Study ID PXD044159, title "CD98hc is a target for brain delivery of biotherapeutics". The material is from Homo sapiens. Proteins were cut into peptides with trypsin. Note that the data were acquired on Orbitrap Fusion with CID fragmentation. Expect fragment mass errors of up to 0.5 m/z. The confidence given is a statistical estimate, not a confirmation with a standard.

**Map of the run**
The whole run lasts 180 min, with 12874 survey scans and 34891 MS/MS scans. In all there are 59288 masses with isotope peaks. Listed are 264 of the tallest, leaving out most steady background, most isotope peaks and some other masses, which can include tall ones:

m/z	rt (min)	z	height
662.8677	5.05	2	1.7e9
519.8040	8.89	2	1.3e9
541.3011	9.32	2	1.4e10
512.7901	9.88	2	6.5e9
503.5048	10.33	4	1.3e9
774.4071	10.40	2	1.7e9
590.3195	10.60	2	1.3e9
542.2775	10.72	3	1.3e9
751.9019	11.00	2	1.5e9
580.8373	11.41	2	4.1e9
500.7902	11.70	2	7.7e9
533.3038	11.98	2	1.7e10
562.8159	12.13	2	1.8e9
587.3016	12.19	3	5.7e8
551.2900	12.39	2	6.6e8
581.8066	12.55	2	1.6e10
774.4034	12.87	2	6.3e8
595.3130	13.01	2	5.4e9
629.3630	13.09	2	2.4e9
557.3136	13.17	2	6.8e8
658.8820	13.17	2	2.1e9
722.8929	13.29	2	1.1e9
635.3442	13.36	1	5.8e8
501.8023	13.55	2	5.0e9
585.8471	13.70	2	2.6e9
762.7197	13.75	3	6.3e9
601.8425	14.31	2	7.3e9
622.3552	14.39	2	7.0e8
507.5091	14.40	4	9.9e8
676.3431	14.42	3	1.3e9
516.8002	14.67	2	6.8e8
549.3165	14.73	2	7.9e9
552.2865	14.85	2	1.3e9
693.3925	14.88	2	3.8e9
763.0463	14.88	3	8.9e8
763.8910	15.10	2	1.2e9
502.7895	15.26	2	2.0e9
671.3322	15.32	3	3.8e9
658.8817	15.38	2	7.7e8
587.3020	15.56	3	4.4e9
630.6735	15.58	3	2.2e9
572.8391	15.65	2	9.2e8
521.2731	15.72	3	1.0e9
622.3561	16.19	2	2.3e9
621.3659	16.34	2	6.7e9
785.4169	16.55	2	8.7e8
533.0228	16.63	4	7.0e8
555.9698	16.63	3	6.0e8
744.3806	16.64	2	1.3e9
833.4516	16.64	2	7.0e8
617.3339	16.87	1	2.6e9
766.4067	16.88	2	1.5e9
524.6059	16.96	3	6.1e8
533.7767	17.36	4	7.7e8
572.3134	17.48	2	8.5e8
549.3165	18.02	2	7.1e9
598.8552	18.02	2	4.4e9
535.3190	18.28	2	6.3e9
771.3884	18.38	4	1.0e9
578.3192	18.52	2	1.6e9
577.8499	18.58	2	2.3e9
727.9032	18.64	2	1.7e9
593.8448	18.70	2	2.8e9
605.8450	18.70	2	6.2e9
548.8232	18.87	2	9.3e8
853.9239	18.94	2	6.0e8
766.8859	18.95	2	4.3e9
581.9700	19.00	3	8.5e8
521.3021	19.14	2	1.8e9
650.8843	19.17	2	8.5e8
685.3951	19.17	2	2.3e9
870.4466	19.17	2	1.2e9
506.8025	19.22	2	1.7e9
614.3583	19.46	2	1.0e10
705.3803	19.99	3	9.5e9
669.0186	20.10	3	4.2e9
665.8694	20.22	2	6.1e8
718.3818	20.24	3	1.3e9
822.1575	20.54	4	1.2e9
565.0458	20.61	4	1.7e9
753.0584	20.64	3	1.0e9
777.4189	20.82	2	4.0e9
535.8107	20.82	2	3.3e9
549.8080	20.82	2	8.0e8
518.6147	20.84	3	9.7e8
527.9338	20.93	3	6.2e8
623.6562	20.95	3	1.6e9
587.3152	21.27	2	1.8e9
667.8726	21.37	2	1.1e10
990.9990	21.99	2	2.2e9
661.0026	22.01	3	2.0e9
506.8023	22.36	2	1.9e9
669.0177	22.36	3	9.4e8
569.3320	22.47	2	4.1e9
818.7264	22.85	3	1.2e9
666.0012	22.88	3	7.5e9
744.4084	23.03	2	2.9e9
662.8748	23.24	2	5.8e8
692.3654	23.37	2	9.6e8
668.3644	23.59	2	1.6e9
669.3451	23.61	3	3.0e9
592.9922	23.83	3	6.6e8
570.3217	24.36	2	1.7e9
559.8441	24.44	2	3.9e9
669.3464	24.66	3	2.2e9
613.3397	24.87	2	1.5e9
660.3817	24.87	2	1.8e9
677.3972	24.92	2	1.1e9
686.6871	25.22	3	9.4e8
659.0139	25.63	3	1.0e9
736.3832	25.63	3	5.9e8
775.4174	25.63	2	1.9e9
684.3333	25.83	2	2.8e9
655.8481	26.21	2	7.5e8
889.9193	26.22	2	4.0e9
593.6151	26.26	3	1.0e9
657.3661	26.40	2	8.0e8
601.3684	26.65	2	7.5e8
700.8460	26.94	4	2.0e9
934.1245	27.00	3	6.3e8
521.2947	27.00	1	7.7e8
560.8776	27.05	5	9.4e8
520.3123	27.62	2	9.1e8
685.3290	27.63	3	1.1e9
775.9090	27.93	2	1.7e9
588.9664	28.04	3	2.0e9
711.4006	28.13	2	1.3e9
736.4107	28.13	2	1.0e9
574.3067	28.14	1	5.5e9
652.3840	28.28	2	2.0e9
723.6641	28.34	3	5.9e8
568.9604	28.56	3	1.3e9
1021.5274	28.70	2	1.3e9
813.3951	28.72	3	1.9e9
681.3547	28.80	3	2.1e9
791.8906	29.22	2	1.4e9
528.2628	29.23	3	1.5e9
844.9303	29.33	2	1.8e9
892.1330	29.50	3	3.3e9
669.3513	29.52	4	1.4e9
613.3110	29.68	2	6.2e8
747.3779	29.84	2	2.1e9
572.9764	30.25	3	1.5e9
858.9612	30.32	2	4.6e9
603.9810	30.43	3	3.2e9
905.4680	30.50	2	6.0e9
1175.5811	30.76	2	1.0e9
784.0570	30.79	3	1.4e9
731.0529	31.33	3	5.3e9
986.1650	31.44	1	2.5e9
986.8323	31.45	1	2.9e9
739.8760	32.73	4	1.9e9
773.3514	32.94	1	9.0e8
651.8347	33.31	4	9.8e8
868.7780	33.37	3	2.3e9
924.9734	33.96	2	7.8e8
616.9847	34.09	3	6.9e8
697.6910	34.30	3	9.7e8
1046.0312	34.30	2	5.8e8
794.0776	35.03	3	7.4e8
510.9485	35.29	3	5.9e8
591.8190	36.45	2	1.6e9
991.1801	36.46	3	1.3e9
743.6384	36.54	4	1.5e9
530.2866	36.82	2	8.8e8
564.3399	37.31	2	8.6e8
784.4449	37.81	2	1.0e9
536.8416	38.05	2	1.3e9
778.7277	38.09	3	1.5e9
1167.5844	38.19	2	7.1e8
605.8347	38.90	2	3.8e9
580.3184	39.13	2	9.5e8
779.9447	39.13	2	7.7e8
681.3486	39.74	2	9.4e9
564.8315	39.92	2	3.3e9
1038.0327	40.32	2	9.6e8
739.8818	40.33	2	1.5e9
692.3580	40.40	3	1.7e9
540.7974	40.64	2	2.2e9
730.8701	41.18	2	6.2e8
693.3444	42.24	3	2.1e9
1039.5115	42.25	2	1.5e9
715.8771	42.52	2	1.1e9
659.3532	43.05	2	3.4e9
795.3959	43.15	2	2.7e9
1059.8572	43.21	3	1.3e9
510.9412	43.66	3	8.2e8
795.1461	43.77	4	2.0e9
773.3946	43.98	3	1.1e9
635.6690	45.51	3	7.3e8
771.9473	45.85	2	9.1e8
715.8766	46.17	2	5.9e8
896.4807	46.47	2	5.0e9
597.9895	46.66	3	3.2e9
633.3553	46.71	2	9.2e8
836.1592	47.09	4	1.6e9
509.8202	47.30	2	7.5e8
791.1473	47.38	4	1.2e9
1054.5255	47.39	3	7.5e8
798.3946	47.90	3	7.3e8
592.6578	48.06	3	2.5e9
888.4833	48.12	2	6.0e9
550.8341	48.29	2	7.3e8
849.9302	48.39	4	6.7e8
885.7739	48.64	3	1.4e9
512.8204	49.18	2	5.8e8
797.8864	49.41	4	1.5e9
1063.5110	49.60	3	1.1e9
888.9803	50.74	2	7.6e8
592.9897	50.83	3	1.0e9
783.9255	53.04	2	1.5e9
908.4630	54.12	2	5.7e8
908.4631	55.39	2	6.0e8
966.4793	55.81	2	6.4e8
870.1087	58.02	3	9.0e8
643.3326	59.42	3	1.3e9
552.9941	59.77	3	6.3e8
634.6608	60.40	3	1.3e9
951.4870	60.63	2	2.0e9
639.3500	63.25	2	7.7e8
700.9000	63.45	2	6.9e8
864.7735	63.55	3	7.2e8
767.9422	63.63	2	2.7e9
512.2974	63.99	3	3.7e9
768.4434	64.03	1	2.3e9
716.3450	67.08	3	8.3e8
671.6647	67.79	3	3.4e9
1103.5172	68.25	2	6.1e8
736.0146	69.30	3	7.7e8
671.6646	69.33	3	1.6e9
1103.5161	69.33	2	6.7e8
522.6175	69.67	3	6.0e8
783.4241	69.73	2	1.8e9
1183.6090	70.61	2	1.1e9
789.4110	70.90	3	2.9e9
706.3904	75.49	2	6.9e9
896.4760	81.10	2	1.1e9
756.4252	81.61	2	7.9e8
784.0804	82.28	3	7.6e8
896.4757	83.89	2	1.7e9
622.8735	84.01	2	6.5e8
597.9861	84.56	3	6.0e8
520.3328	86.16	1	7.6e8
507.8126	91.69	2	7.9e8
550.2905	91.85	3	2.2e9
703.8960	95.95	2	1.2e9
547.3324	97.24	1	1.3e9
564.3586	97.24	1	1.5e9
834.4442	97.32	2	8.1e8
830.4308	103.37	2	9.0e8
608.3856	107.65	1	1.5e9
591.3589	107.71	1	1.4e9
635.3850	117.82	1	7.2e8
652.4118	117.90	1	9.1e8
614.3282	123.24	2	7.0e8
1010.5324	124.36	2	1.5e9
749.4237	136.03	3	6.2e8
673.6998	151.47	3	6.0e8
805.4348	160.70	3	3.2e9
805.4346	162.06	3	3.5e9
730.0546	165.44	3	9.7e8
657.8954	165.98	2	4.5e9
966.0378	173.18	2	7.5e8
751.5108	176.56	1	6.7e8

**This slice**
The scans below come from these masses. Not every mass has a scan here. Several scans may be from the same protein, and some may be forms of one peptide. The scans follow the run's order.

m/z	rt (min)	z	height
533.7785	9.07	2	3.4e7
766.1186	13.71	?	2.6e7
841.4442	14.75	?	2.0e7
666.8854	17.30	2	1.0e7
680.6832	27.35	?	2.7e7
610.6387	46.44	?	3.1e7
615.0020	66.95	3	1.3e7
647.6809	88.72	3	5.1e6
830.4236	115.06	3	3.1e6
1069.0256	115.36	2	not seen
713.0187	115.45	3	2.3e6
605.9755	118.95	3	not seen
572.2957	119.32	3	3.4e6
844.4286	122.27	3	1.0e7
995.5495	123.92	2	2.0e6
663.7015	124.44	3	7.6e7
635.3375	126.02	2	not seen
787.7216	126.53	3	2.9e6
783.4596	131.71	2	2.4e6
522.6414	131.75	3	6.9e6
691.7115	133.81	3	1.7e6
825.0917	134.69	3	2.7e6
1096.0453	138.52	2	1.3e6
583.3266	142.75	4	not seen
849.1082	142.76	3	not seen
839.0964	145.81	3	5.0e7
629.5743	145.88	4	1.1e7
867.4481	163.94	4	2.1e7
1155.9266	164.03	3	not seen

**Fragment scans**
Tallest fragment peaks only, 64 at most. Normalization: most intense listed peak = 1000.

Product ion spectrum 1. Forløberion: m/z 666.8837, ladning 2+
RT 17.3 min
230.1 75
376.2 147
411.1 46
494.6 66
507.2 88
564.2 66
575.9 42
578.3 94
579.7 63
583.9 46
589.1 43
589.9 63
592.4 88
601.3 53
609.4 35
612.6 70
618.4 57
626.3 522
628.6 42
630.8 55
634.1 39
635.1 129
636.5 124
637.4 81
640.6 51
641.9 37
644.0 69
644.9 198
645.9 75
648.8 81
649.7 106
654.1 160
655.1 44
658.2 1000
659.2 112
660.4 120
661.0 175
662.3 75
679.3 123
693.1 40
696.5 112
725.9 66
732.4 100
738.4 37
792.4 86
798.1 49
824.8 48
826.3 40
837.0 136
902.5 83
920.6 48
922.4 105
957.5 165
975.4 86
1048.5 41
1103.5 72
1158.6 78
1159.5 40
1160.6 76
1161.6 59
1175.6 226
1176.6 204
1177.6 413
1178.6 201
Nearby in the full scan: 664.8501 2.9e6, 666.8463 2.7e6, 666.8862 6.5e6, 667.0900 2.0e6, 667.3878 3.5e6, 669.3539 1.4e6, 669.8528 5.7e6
Best hit: RQQQLTAMK(tmt)
Conf.: 0.99
From: Myosin-9 (MYH9, P35579) (or a close relative)
Identified fragments: y1 at 376.2, y2 at 507.2, y3 at 578.3, a5 at 626.3, parent-H2O(2+) at 658.2, y4-NH3 at 662.3, y4 at 679.3, b6-NH3 at 738.4, y5 at 792.4, b7 at 826.3, y6-H2O at 902.5, y6 at 920.6, b8 at 957.5, y7 at 1048.5, y8-H2O at 1158.6, y8 at 1176.6

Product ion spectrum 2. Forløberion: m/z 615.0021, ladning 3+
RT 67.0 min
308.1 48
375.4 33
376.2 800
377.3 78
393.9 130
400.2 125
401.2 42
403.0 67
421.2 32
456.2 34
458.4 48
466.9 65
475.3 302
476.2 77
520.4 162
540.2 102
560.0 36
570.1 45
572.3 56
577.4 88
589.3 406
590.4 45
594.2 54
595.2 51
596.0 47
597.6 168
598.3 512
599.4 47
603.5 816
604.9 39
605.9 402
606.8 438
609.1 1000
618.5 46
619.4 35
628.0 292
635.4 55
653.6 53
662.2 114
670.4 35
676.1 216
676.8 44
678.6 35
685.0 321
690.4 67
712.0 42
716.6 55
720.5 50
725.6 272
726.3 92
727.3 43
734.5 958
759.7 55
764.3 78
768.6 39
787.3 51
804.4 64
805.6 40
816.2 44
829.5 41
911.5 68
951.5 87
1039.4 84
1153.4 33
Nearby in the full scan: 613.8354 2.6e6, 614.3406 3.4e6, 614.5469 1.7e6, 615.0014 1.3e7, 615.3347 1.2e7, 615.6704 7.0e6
Best hit: GHIIVDEFQNTNVK(tmt)
Conf.: 0.99
From: Glutathione reductase, mitochondrial (GSR, P00390)
Identified fragments: b3 at 308.1, y1 at 376.2, y1 isotope at 377.3, b4 at 421.2, b8(2+) at 456.2, y2 at 475.3, y2 isotope at 476.2, b9(2+) or b5 at 520.4, y7(2+) at 540.2, y3-NH3 at 572.3, b10(2+) at 577.4, y3 at 589.3, y3 isotope at 590.4, y8(2+) at 604.9, parent-H2O(3+) at 609.1, b11(2+) at 628.0, b6 at 635.4, y9(2+) at 662.2, b12-H2O(2+) at 676.1, b12(2+) at 685.0, y4 at 690.4, y10(2+) at 712.0, b13-H2O(2+) or b13-NH3(2+) at 725.6, b13(2+) at 734.5, b7 at 764.3, y11(2+) at 768.6, y5 at 804.4, b8 at 911.5, b9 at 1039.4, b10 at 1153.4

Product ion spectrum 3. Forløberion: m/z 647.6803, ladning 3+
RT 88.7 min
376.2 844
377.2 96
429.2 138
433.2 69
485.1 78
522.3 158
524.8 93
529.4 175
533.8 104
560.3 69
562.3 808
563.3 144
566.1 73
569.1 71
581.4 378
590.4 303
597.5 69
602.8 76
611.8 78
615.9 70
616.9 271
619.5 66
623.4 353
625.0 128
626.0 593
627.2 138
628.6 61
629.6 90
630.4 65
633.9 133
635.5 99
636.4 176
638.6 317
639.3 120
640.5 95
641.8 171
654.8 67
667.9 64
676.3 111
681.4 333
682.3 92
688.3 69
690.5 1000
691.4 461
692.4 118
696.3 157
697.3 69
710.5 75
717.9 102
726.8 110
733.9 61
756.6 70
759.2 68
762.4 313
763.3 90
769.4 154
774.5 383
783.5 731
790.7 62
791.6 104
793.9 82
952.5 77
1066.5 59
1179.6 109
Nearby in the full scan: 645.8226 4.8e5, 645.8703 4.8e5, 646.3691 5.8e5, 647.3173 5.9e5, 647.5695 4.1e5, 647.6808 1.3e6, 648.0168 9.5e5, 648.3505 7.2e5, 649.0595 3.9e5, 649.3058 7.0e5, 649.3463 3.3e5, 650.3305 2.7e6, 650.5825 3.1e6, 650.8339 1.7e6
Best hit: LIDAGHSEAATIAEWK(tmt)
Conf.: 0.80
Not ruled out: other (prob. 0.20)
From: Spectrin beta chain, erythrocytic (SPTB, P11277), if the peptide is right
Identified fragments: y1 at 376.2, y1 isotope at 377.2, b11-H2O(2+) or y7(2+) at 524.8, b11(2+) at 533.8, y2 at 562.3, y2 isotope at 563.3, b12-H2O(2+) at 581.4, b12(2+) at 590.4, b13-H2O(2+) at 616.9, b13(2+) at 626.0, parent-H2O(3+) at 641.8, y10(2+) at 667.9, b7-H2O at 676.3, b14-H2O(2+) at 681.4, b14(2+) at 690.5, y4 at 762.4, y4 isotope at 763.3, b15-H2O(2+) at 774.5, b15(2+) at 783.5, b11 at 1066.5, b12 at 1179.6

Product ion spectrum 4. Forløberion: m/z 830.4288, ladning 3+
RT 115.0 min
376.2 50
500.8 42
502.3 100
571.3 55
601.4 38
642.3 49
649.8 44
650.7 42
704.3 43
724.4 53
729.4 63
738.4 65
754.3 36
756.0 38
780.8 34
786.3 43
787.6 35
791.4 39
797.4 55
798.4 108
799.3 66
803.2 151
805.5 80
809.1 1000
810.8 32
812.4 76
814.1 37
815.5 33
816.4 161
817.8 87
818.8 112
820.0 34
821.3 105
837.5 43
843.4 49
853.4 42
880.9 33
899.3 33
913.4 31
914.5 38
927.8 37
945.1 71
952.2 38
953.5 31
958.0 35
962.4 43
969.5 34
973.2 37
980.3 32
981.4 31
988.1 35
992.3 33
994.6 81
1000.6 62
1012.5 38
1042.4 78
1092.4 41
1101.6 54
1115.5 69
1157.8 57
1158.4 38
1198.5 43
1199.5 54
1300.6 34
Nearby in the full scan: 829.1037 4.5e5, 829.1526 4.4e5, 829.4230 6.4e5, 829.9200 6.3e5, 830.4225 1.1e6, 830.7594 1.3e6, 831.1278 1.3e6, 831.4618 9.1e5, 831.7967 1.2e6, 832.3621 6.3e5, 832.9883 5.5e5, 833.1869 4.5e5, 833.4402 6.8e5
Best hit: (tmt)-ELVASSPEM(ox)GQDFDHVTLLR
Conf.: 0.90
From: Spectrin beta chain, erythrocytic (SPTB, P11277)
Identified fragments: y4 at 502.3, b3 at 571.3, y5 at 601.4, b4 at 642.3, y12(2+) at 724.4, b5 at 729.4, y6 at 738.4, b6-H2O at 798.4, b6-H2O isotope at 799.3, b6 at 816.4, b13(2+) at 818.8, y14(2+) at 837.5, y7 at 853.4, y15(2+) at 880.9, b15(2+) at 945.1, b16(2+) at 994.6, b8 at 1042.4, b18(2+) at 1101.6, y9 at 1115.5, y11 at 1300.6

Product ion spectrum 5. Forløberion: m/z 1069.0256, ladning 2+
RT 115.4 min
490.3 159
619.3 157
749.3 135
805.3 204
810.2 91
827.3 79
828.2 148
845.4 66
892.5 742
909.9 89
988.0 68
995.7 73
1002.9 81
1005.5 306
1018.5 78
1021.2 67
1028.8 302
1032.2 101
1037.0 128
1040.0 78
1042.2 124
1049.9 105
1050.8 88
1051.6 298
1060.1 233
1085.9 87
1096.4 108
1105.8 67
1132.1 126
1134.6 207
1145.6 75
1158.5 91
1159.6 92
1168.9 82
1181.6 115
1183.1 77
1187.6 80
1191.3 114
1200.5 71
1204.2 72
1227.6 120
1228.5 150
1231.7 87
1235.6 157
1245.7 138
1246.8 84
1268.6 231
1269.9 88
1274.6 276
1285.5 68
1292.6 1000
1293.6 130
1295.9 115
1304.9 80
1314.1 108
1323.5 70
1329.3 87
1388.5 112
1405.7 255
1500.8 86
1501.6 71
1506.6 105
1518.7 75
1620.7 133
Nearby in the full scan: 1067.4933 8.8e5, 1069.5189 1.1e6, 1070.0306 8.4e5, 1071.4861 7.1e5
Best hit: WNTDNTLGTEISWENK(tmt)
Conf.: 0.99
From: Non-selective voltage-gated ion channel VDAC3 (VDAC3, Q9Y277)
Identified fragments: y2 at 490.3, y3 at 619.3, y4 at 805.3, b7-H2O at 827.3, b7 at 845.4, y5 at 892.5, y6 at 1005.5, parent-H2O(2+) at 1060.1, y7 at 1134.6, b11-H2O at 1227.6, b11-NH3 at 1228.5, y8 at 1235.6, y9-H2O at 1274.6, y9 at 1292.6, y9 isotope at 1293.6, y10 at 1405.7, y11 at 1506.6, b13 at 1518.7, y12 at 1620.7

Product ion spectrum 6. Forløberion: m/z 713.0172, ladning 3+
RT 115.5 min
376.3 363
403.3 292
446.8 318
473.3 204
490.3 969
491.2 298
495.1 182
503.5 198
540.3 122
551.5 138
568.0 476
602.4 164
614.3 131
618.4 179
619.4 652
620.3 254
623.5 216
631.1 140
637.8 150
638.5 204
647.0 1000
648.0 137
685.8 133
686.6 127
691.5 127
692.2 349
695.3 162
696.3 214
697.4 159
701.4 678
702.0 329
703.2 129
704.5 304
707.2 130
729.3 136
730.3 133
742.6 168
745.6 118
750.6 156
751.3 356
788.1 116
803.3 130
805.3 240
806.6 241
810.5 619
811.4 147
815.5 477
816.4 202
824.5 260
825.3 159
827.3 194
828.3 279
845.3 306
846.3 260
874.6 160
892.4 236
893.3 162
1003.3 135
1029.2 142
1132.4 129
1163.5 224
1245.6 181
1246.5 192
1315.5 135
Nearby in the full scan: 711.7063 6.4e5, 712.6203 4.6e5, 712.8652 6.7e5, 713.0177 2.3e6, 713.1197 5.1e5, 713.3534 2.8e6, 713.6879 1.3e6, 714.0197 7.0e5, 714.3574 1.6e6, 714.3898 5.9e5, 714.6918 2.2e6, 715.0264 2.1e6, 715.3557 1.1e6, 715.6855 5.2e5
Same neutral mass as scan 5, at another charge and at about the same time. Shared peaks include scan 5's b7, y2, y3, y4 and y5.
Best hit: WNTDNTLGTEISWENK(tmt)
Conf.: 0.99
From: Non-selective voltage-gated ion channel VDAC3 (VDAC3, Q9Y277)
Identified fragments: y1 at 376.3, y4(2+) at 403.3, y5(2+) at 446.8, y2-NH3 at 473.3, y2 at 490.3, y2 isotope at 491.2, y7(2+) at 568.0, b11-H2O(2+) or b5-NH3 at 614.3, y8(2+) at 618.4, y3 at 619.4, y3 isotope at 620.3, b11(2+) at 623.5, y9(2+) at 647.0, parent-H2O(3+) at 707.2, y4 at 805.3, b14-H2O(2+) at 815.5, b14(2+) at 824.5, b7-NH3 at 828.3, b7 at 845.3, y5 at 892.4, y5 isotope at 893.3, b10 at 1132.4, b11 at 1245.6

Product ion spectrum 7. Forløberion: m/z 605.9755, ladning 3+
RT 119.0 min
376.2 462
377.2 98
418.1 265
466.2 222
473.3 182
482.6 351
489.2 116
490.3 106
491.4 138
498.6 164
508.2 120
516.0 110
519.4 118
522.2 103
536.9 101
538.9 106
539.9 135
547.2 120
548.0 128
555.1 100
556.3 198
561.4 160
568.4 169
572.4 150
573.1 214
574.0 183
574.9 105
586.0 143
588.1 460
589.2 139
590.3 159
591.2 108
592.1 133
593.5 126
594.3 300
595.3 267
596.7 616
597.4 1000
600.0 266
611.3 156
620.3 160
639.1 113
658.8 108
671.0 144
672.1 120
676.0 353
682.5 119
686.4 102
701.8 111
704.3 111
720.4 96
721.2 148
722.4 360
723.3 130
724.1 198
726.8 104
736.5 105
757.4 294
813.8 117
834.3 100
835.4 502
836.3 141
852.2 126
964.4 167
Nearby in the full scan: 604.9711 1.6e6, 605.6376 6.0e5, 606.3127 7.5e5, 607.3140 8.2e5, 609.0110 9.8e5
Best hit: (tmt)-TMFILEQEEYQR
Conf.: 0.99
From: Myosin-9 (MYH9, P35579) (or a close relative)
Identified fragments: y3 at 466.2, b6(2+) at 482.6, y7(2+) at 491.4, y4 at 595.3, b8(2+) at 611.3, b9(2+) at 676.0, b4 at 722.4, b4 isotope at 723.3, b10(2+) at 757.4, b5 at 835.4, b5 isotope at 836.3, y6 at 852.2, b6 at 964.4

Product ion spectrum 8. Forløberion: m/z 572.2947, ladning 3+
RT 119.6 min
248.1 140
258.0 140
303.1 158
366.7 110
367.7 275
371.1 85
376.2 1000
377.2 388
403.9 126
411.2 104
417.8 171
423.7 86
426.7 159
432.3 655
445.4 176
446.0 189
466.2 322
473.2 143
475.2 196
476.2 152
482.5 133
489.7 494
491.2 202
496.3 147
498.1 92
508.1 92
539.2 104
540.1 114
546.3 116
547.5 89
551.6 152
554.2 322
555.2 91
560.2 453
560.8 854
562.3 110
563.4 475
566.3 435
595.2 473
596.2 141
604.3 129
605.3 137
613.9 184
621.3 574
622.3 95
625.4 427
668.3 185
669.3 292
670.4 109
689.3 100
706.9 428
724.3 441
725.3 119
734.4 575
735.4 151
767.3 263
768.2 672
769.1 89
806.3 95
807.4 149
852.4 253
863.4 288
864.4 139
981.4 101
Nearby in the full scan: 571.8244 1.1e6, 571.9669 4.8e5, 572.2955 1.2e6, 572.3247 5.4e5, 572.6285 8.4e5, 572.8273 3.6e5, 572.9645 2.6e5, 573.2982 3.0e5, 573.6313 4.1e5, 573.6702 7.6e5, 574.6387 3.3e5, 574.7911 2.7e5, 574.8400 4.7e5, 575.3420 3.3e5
Compared with scan 7, the neutral mass is about 101.04 Da lighter. Shared peaks include scan 7's y3, y4, y6 and y7(2+). Shifted by that mass, divided by the ion's charge: scan 7's b4 to 621.3 (b3 here), b5 to 734.4 (b4 here), b6 to 863.4 (b5 here), b6(2+) to 432.3 (b5(2+) here), b8(2+) to 560.8 (b7(2+) here).
Best hit: (tmt)-MFILEQEEYQR
Conf.: 0.99
From: Myosin-9 (MYH9, P35579) (or a close relative)
Identified fragments: y2 at 303.1, y6(2+) at 426.7, b5(2+) at 432.3, y3 at 466.2, y7(2+) at 491.2, b6(2+) at 496.3, b2 at 508.1, b7(2+) at 560.8, parent-H2O(3+) at 566.3, y4 at 595.2, y4 isotope at 596.2, y9(2+) at 604.3, b3 at 621.3, b3 isotope at 622.3, b8(2+) at 625.4, b9(2+) at 706.9, y5 at 724.3, y5 isotope at 725.3, b4 at 734.4, b4 isotope at 735.4, y6 at 852.4, b5 at 863.4, b5 isotope at 864.4, y7 at 981.4

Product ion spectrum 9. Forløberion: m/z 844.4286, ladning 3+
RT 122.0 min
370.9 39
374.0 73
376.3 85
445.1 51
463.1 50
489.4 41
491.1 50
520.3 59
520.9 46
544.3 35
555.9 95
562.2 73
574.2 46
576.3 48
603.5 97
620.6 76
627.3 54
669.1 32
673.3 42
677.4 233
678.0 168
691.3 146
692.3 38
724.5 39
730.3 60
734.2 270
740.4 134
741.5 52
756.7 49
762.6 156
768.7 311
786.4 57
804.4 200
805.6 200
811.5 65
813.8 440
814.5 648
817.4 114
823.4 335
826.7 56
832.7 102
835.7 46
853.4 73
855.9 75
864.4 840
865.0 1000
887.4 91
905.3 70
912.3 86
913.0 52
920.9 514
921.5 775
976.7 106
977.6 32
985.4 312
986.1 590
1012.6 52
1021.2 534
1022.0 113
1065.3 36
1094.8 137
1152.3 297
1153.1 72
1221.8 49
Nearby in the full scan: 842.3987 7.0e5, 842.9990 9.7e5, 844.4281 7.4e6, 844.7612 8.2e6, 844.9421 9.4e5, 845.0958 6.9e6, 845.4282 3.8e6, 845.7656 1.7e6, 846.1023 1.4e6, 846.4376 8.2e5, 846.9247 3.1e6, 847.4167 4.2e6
Best hit: VEDM(ox)AELTC(cam)LNEASVLHNLK(tmt)
Conf.: 0.99
From: Myosin-9 (MYH9, P35579) (or a close relative)
Identified fragments: y4(2+) at 370.9, y1 at 376.3, y2 at 489.4, b4 at 491.1, b5-H2O at 544.3, y8(2+) at 555.9, b5 at 562.2, y3 at 603.5, b6-H2O at 673.3, y10(2+) at 677.4, b6 at 691.3, b6 isotope at 692.3, y11(2+) at 734.2, y4 at 740.4, y4 isotope at 741.5, y18(3+) at 768.7, b7-H2O at 786.4, b7 at 804.4, y12(2+) at 813.8, y5 at 853.4, y13(2+) at 864.4, b8-H2O or b16-H2O(2+) at 887.4, b8 at 905.3, y14-H2O(2+) at 912.3, y14(2+) at 920.9, y15-H2O(2+) at 976.7, y15(2+) at 985.4, y16(2+) at 1021.2, b9 at 1065.3, y17(2+) at 1094.8, y18(2+) at 1152.3, y9-H2O at 1221.8

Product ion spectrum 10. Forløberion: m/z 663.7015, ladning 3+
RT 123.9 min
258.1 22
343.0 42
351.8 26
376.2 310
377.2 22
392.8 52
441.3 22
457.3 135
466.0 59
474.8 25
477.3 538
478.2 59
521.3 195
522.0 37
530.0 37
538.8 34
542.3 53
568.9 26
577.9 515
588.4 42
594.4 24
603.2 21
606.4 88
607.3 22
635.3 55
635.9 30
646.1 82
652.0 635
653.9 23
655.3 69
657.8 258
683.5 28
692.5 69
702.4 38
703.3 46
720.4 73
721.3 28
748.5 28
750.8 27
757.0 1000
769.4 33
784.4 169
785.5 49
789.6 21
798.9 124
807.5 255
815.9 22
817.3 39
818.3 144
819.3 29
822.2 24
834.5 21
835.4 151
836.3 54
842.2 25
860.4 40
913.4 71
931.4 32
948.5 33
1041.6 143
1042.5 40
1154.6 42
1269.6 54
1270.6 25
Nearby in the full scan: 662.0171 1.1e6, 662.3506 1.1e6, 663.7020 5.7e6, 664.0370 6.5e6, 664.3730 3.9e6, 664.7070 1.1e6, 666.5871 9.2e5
Best hit: (tmt)-IAQLEEQLDNETK(tmt)
Conf.: 0.99
From: Myosin-9 (MYH9, P35579)
Identified fragments: y1 at 376.2, y1 isotope at 377.2, b6(2+) at 457.3, y6(2+) at 474.8, y2 at 477.3, y2 isotope at 478.2, b7(2+) at 521.3, y7(2+) at 538.8, b3 at 542.3, b8(2+) at 577.9, y3-H2O at 588.4, y8(2+) at 603.2, y3 at 606.4, y3 isotope at 607.3, b9(2+) at 635.3, b4 at 655.3, parent-H2O(3+) at 657.8, b10(2+) at 692.5, y4-H2O at 702.4, y4-NH3 at 703.3, y4 at 720.4, y4 isotope at 721.3, b11(2+) at 757.0, b5 at 784.4, b5 isotope at 785.5, b12(2+) at 807.5, y5-H2O at 817.3, y5-NH3 at 818.3, y5-NH3 isotope at 819.3, y5 at 835.4, y5 isotope at 836.3, b6 at 913.4, y6-NH3 at 931.4, y6 at 948.5, b7 at 1041.6, b7 isotope at 1042.5, b8 at 1154.6, b9 at 1269.6, b9 isotope at 1270.6

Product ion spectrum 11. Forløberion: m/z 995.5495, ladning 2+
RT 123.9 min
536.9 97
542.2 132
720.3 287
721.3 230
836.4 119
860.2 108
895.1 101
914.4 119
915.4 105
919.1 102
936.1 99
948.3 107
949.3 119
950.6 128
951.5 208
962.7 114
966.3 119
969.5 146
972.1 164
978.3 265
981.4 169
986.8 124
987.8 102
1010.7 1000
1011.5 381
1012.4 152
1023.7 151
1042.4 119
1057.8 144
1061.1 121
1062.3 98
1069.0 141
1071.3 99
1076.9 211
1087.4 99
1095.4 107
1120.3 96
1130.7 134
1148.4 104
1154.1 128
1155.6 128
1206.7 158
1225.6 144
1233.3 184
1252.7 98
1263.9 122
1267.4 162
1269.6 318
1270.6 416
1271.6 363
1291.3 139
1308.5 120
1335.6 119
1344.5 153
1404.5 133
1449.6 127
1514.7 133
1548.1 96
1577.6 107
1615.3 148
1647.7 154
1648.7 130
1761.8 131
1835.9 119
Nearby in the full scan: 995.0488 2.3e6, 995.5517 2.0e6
Best hit: not identified

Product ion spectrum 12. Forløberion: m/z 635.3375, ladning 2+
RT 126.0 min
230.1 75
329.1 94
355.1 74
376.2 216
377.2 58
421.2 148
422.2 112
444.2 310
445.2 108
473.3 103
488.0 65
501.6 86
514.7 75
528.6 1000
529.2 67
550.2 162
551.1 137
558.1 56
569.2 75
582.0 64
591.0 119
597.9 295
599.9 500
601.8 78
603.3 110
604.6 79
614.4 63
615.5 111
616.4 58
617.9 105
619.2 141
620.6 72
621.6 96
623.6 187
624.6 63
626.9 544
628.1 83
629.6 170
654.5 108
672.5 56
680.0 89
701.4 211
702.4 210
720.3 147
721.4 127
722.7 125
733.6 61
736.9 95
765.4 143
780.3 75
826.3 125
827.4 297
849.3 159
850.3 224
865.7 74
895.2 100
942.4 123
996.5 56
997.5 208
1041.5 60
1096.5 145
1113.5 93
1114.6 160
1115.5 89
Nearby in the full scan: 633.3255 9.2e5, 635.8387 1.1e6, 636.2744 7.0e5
Best hit: (tmt)-VDFEEFVR
Conf.: 0.98
From: Calcium-binding protein 1 (CABP1, Q9NZU7) (or a close relative)
Identified fragments: b1 at 329.1, y3 at 421.2, b2 at 444.2, b2 isotope at 445.2, y4 at 550.2, b4 at 720.3, y6 at 826.3, b5 at 849.3, b6 at 996.5

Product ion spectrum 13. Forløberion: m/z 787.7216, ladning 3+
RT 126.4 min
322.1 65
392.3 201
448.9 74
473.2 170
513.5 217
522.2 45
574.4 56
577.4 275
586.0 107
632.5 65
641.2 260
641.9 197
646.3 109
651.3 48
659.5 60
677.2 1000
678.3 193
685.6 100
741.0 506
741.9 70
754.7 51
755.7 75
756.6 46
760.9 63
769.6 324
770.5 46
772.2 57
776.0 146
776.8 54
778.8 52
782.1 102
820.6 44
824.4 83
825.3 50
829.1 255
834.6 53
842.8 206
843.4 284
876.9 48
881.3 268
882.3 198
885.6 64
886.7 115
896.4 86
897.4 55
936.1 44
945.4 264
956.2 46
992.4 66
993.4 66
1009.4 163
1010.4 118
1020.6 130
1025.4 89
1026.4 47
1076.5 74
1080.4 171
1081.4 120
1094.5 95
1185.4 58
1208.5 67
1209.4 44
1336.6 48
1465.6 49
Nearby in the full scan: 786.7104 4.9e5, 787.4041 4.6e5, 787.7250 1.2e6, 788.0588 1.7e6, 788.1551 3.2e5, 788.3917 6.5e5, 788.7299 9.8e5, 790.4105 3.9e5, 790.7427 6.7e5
Best hit: (tmt)-GVMEHLEQQAQGFPEEFR
Conf.: 0.99
From: Spectrin beta chain, erythrocytic (SPTB, P11277)
Identified fragments: y2 at 322.1, b5(2+) at 392.3, b6(2+) at 448.9, b7(2+) at 513.5, b8(2+) at 577.4, b9(2+) at 641.2, b4 at 646.3, y5 at 677.2, y5 isotope at 678.3, b11(2+) at 741.0, b12(2+) at 769.6, y6 at 824.4, y6 isotope at 825.3, b13(2+) at 843.4, y7 at 881.3, b6 at 896.4, b6 isotope at 897.4, y8-NH3 at 992.4, y8 at 1009.4, y8 isotope at 1010.4, b16(2+) at 1020.6, b7 at 1025.4, b7 isotope at 1026.4, y9 at 1080.4, y9 isotope at 1081.4, b17(2+) at 1094.5, y10 at 1208.5, y10 isotope at 1209.4, y11 at 1336.6, y12 at 1465.6

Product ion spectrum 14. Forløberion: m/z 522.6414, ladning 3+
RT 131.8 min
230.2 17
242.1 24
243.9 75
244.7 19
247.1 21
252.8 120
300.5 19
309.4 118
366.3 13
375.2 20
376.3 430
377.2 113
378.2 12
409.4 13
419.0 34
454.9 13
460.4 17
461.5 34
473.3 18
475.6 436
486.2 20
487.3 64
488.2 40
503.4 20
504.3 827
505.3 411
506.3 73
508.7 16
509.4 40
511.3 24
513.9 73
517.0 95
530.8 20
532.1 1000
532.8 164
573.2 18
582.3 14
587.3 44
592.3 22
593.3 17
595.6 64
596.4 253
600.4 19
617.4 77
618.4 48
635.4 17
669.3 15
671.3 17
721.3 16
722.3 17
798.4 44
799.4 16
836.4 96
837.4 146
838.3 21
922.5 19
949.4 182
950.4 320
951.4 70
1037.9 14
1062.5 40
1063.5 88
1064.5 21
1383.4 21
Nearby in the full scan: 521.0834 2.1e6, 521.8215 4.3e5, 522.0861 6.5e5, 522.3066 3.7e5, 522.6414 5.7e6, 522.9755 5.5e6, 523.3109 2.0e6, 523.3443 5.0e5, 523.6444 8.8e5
Best hit: HLLEVEDLLQK(tmt)
Conf.: 0.99
From: Spectrin beta chain, erythrocytic (SPTB, P11277)
Identified fragments: b4(2+) at 247.1, y2(2+) at 252.8, y3(2+) at 309.4, y1 at 376.3, y1 isotope at 377.2, b8(2+) at 475.6, y2-H2O at 486.2, y2-NH3 at 487.3, y2 at 504.3, parent-H2O(3+) at 517.0, b9(2+) at 532.1, b5 at 592.3, b10(2+) at 595.6, y3 at 617.4, b7 at 836.4, b8 at 949.4, b9 at 1062.5

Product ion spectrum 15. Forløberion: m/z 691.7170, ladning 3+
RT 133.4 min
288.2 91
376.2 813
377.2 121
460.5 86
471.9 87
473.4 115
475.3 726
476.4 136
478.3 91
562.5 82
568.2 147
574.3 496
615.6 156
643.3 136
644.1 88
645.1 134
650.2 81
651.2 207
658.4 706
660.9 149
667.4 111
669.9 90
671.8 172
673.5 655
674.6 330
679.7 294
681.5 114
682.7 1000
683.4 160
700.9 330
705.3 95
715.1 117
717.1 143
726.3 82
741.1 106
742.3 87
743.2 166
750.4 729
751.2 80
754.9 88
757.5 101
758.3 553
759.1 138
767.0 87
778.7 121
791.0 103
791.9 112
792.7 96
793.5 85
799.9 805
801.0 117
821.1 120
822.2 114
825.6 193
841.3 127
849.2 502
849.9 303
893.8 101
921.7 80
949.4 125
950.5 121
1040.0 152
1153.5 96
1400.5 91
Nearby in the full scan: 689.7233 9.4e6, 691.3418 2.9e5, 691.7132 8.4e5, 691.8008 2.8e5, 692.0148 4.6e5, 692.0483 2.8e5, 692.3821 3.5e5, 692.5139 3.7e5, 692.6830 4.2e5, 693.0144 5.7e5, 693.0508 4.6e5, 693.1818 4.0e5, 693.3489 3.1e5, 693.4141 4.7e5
Best hit: NELC(cam)QLPPEGYVVVVK(tmt)
Conf.: 0.90
From: Protein-tyrosine kinase 2-beta (PTK2B, Q14289)
Identified fragments: y1 at 376.2, y1 isotope at 377.2, y2 at 475.3, y2 isotope at 476.4, y3 at 574.3, b5 at 645.1, b11(2+) at 651.2, y10(2+) at 658.4, y4 at 673.5, y4 isotope at 674.6, b12(2+) at 700.9, y11(2+) at 715.1, b13(2+) at 750.4, b6 at 758.3, b6 isotope at 759.1, b14-H2O(2+) at 791.0, b14(2+) at 799.9, b15(2+) at 849.2, b12 at 1400.5

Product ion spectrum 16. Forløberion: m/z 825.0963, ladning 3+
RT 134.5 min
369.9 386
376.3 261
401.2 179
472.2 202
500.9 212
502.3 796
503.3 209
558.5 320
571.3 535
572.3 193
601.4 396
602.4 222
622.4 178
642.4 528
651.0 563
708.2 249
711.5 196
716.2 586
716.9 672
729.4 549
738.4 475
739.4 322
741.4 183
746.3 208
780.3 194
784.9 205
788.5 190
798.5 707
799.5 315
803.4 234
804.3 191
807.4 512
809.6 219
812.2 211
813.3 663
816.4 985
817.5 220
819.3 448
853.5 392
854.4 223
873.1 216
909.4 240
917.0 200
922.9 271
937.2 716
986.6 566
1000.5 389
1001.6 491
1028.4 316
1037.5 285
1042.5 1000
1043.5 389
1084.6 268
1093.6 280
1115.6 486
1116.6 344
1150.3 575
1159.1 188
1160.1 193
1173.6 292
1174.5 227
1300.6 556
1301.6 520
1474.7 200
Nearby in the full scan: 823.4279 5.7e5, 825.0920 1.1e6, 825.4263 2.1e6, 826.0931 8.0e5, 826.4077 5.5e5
Against scan 4, this peptide measures about 16.00 Da lighter. The peaks in common include that scan's b6, b8, y4, y5, y6, y7, y9 and y11. Moved by the same mass, divided by the ion's charge: scan 4's b15(2+) to 937.2, b16(2+) to 986.6, b18(2+) to 1093.6, y12(2+) to 716.2, y15(2+) to 873.1.
Best hit: (tmt)-ELVASSPEMGQDFDHVTLLR
Conf.: 0.90
From: Spectrin beta chain, erythrocytic (SPTB, P11277)
Identified fragments: y6(2+) at 369.9, y3 at 401.2, b2 at 472.2, y8(2+) at 500.9, y4 at 502.3, y4 isotope at 503.3, y9(2+) at 558.5, b3 at 571.3, b3 isotope at 572.3, y5 at 601.4, y10(2+) at 622.4, b4 at 642.4, y11(2+) at 651.0, b5-H2O at 711.5, y12(2+) at 716.2, b5 at 729.4, y6 at 738.4, a6 at 788.5, b6-H2O at 798.5, b6-H2O isotope at 799.5, b6 at 816.4, b6 isotope at 817.5, parent-H2O(3+) at 819.3, y7 at 853.5, y7 isotope at 854.4, y15(2+) at 873.1, b15(2+) at 937.2, b16(2+) at 986.6, y8 at 1000.5, y18(2+) at 1001.6, b17(2+) at 1037.5, b8 at 1042.5, b8 isotope at 1043.5, b18-H2O(2+) at 1084.6, b18(2+) at 1093.6, y9 at 1115.6, y9 isotope at 1116.6, b19(2+) at 1150.3, b9 at 1173.6, b9 isotope at 1174.5, y11 at 1300.6, y11 isotope at 1301.6

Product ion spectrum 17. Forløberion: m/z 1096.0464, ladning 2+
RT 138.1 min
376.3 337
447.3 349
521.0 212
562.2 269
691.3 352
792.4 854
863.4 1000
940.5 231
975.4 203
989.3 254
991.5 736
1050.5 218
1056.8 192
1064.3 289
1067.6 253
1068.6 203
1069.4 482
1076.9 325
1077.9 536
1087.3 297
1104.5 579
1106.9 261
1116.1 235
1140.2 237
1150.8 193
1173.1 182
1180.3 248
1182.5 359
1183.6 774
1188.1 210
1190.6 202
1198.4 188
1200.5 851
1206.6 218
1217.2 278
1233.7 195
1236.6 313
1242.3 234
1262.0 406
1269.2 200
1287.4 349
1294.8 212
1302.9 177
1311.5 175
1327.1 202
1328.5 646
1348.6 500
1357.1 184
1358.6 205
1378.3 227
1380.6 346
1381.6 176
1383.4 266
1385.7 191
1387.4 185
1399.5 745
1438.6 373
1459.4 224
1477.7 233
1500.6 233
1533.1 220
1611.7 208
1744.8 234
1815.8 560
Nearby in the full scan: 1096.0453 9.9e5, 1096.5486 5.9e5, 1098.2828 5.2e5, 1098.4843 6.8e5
Best hit: TQLEELEDELQATEDAK(tmt)
Conf.: 0.99
From: Myosin-9 (MYH9, P35579) (or a close relative)
Identified fragments: y1 at 376.3, y2 at 447.3, y3 at 562.2, y4 at 691.3, y5 at 792.4, y6 at 863.4, y7 at 991.5, b9-H2O at 1069.4, y8 at 1104.5, b10-H2O at 1182.5, b10 at 1200.5, y9 at 1233.7, b11-NH3 at 1311.5, b11 at 1328.5, y10 at 1348.6, b12 at 1399.5, y11 at 1477.7, b13 at 1500.6, b14-H2O at 1611.7, b15 at 1744.8, b16 at 1815.8

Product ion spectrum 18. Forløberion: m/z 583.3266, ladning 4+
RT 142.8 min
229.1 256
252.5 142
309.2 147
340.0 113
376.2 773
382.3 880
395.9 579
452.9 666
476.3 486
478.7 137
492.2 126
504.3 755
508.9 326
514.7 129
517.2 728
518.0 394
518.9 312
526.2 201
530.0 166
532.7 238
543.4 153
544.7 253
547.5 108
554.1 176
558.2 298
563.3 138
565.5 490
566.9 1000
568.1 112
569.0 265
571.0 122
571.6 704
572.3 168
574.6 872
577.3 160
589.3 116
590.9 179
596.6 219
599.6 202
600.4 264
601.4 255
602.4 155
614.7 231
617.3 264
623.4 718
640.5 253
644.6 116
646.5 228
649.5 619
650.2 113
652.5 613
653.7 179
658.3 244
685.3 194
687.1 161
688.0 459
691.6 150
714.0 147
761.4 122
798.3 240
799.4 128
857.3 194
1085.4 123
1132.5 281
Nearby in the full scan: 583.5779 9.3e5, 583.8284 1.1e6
Best hit: EEVGEEAIVELVENGK(tmt)K(tmt)
Conf.: 0.99
From: Myosin-9 (MYH9, P35579)
Identified fragments: y1 at 376.2, y3(2+) at 395.9, y4(2+) at 452.9, b9(2+) at 478.7, y9(3+) at 492.2, y5(2+) at 517.2, b5-H2O at 526.2, b10(2+) at 543.4, y6(2+) at 566.9, y12(3+) at 596.6, y7(2+) at 623.4, b12-H2O(2+) at 640.5, b12(2+) at 649.5, y8(2+) at 688.0, y15(3+) at 691.6, b13(2+) at 714.0, b8 at 857.3, b10 at 1085.4, y6 at 1132.5

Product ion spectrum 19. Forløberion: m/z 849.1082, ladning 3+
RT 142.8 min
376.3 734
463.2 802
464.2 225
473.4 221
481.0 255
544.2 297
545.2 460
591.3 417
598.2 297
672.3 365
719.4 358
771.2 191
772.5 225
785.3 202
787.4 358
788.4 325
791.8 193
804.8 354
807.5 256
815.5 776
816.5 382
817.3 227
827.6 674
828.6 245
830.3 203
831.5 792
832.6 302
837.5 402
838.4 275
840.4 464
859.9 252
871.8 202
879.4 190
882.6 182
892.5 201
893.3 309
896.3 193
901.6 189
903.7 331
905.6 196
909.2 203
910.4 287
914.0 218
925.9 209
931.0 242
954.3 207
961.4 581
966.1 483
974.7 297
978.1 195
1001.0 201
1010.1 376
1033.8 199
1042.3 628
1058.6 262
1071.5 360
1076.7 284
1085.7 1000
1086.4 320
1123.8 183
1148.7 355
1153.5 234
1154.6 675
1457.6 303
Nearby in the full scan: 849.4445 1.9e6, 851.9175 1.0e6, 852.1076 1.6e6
Best hit: DALNLAQMQEQTLQLEQQSK(tmt)
Conf.: 0.99
From: ATPase family AAA domain-containing protein 3A (ATAD3A, Q9NVI7) (or a close relative)
Identified fragments: y1 at 376.3, y2 at 463.2, y2 isotope at 464.2, y3 at 591.3, b6 at 598.2, b12(2+) at 672.3, y4 at 719.4, b15-H2O(2+) or b8-NH3 at 840.4, y13-H2O(2+) at 901.6, y13(2+) at 910.4, b16(2+) at 914.0, y6 at 961.4, y14(2+) at 974.7, b17(2+) at 978.1, y15-H2O(2+) at 1001.0, y15(2+) at 1010.1, b18(2+) at 1042.3, b19-H2O(2+) at 1076.7, b19(2+) at 1085.7, y17(2+) at 1123.8

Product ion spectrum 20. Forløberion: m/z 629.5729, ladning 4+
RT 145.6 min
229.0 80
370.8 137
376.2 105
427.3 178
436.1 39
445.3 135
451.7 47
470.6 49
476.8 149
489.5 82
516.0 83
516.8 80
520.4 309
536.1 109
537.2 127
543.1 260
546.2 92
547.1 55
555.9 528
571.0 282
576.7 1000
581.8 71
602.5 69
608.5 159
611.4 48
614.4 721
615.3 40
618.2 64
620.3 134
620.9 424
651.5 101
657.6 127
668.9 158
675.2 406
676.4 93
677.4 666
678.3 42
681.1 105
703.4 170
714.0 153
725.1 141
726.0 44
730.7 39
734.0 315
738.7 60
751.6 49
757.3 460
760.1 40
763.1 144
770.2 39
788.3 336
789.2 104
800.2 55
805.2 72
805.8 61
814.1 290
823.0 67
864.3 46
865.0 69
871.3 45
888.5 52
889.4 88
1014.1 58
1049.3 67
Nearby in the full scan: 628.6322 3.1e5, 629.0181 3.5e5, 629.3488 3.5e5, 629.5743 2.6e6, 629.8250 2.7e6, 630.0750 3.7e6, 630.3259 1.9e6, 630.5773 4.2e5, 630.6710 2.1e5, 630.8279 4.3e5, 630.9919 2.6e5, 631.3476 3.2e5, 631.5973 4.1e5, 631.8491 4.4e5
Relative to scan 9, the neutral mass is about 16.00 Da lighter. Shared peaks include scan 9's y1, y2, y4(2+), y8(2+), y10(2+), y11(2+) and y12(2+). Moved by the same mass: that scan's b5 to 546.2, b6 to 675.2, b7 to 788.3, b8 to 889.4, b9 to 1049.3.
Best hit: VEDMAELTC(cam)LNEASVLHNLK(tmt)
Conf.: 0.99
From: Myosin-9 (MYH9, P35579) (or a close relative)
Identified fragments: b2 at 229.0, y4(2+) at 370.8, y1 at 376.2, y5(2+) at 427.3, y6(2+) at 476.8, y2 at 489.5, y7(2+) at 520.4, y12(3+) at 543.1, b5 at 546.2, y8(2+) at 555.9, y13(3+) at 576.7, b10(2+) at 581.8, y14(3+) at 614.4, y9(2+) at 620.3, y15(3+) at 657.6, b6 at 675.2, b6 isotope at 676.4, y10(2+) at 677.4, y16(3+) at 681.1, b12(2+) at 703.4, y11-H2O(2+) or y17(3+) at 725.1, y11(2+) at 734.0, b13(2+) at 738.7, y18(3+) at 763.1, b7 at 788.3, b7 isotope at 789.2, y12(2+) at 814.1, b15-H2O(2+) at 823.0, b8-H2O at 871.3, b16(2+) at 888.5, b8 at 889.4, b18(2+) at 1014.1, b9 at 1049.3

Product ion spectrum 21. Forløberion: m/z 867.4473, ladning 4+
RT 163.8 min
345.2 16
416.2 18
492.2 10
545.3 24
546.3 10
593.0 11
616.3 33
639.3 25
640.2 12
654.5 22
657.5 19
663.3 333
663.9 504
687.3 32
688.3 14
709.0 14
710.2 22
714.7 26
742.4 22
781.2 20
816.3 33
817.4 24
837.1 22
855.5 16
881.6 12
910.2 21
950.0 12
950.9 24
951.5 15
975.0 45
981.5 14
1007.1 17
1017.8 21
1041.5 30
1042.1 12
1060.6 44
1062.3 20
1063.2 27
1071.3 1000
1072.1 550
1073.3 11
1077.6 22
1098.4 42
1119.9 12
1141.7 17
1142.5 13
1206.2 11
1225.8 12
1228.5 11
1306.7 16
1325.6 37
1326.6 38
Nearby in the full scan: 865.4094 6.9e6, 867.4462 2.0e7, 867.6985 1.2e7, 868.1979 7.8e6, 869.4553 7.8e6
Best hit: (tmt)-QAEAILSNQEYTLAHLEPPDSLEAAEAGIR as its M+1 isotope
Conf.: 0.15
Not ruled out: (tmt)-QAEAILSN(deam)QEYTLAHLEPPDSLEAAEAGIR (prob. 0.10); (tmt)-QAEAILSNQ(deam)EYTLAHLEPPDSLEAAEAGIR (prob. 0.10); other (prob. 0.65)
From: Spectrin beta chain, erythrocytic (SPTB, P11277), if the peptide is right
Identified fragments, assuming the first: y5 at 545.3, y5 isotope at 546.3, y6 at 616.3, y13(2+) at 663.3, y7 at 687.3, y7 isotope at 688.3, b5 at 742.4, y8 at 816.3, b17(2+) at 1071.3

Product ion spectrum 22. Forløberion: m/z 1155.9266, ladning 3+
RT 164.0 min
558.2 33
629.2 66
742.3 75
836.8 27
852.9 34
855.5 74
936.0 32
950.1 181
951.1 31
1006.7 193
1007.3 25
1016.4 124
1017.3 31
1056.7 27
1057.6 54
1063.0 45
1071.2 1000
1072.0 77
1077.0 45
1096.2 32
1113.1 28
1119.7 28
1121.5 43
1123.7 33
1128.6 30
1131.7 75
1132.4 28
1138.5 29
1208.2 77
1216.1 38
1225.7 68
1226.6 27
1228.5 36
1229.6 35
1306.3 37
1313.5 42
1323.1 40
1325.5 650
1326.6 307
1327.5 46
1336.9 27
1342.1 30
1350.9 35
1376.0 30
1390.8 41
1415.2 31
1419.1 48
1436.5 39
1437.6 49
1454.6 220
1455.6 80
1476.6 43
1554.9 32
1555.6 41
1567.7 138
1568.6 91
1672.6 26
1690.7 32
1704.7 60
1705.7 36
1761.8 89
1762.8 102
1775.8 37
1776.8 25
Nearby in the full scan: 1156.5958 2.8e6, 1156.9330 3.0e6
Best hit: (tmt)-QAEAILSNQEYTLAHLEPPDSLEAAEAGIR
Conf.: 0.99
From: Spectrin beta chain, erythrocytic (SPTB, P11277)
Identified fragments: b3 at 558.2, b4 at 629.2, b5 at 742.3, y16(2+) at 852.9, b6 at 855.5, b15(2+) at 950.1, b16(2+) at 1006.7, y10 at 1016.4, y10 isotope at 1017.3, b17(2+) at 1071.2, y20(2+) at 1077.0, b18(2+) at 1119.7, b20(2+) at 1225.7, y12 at 1228.5, y12 isotope at 1229.6, b10 at 1313.5, y13 at 1325.5, y13 isotope at 1326.6, y26(2+) at 1419.1, y14-NH3 at 1437.6, y14 at 1454.6, y14 isotope at 1455.6, b11 at 1476.6, y29(2+) at 1554.9, y15 at 1567.7, y15 isotope at 1568.6, b13 at 1690.7, y16 at 1704.7, y16 isotope at 1705.7, b14 at 1761.8, b14 isotope at 1762.8, y17 at 1775.8, y17 isotope at 1776.8

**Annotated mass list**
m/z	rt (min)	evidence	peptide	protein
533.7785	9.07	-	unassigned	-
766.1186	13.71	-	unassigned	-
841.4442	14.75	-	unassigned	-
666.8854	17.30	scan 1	RQQQLTAMK(tmt)	MYH9 (or a close relative)
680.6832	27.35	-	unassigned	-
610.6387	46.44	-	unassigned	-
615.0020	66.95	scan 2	GHIIVDEFQNTNVK(tmt)	GSR
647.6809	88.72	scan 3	LIDAGHSEAATIAEWK(tmt) (uncertain)	SPTB, if the peptide is right
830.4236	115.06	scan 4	(tmt)-ELVASSPEM(ox)GQDFDHVTLLR	SPTB
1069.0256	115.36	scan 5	WNTDNTLGTEISWENK(tmt)	VDAC3
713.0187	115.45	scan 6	WNTDNTLGTEISWENK(tmt)	VDAC3
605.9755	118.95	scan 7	(tmt)-TMFILEQEEYQR	MYH9 (or a close relative)
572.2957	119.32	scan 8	(tmt)-MFILEQEEYQR	MYH9 (or a close relative)
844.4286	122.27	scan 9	VEDM(ox)AELTC(cam)LNEASVLHNLK(tmt)	MYH9 (or a close relative)
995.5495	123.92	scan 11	unassigned	-
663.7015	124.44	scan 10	(tmt)-IAQLEEQLDNETK(tmt)	MYH9
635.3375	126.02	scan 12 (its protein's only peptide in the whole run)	(tmt)-VDFEEFVR	CABP1 (or a close relative) (rests on one peptide)
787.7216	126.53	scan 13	(tmt)-GVMEHLEQQAQGFPEEFR	SPTB
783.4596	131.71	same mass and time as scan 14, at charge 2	HLLEVEDLLQK(tmt)	SPTB
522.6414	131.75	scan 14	HLLEVEDLLQK(tmt)	SPTB
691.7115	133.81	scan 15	NELC(cam)QLPPEGYVVVVK(tmt)	PTK2B
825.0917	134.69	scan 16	(tmt)-ELVASSPEMGQDFDHVTLLR	SPTB
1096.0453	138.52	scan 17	TQLEELEDELQATEDAK(tmt)	MYH9 (or a close relative)
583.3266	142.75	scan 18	EEVGEEAIVELVENGK(tmt)K(tmt)	MYH9
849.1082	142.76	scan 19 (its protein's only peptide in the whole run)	DALNLAQMQEQTLQLEQQSK(tmt)	ATAD3A (or a close relative) (rests on one peptide)
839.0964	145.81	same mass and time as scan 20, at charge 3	VEDMAELTC(cam)LNEASVLHNLK(tmt)	MYH9 (or a close relative)
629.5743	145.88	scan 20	VEDMAELTC(cam)LNEASVLHNLK(tmt)	MYH9 (or a close relative)
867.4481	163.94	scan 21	(tmt)-QAEAILSNQEYTLAHLEPPDSLEAAEAGIR as its M+1 isotope (only a guess)	SPTB, if the peptide is right
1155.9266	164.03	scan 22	(tmt)-QAEAILSNQEYTLAHLEPPDSLEAAEAGIR	SPTB

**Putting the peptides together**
- Scans 1, 7, 8, 9, 10, 17, 18 and 20: 7 peptides of Myosin-9 (MYH9, P35579). These scans cover residues 48-64, 83-102, 483-494, 802-810, 1539-1555 and 1816-1828 of its 1960 residues. 5 of the peptides could also come from a close relative.
- Scans 4, 13, 14, 16 and 22: 4 peptides of Spectrin beta chain, erythrocytic (SPTB, P11277). These scans cover residues 559-569, 797-814, 1179-1208 and 1710-1729 of its 2137 residues. Scans 3 and 21 may belong here too.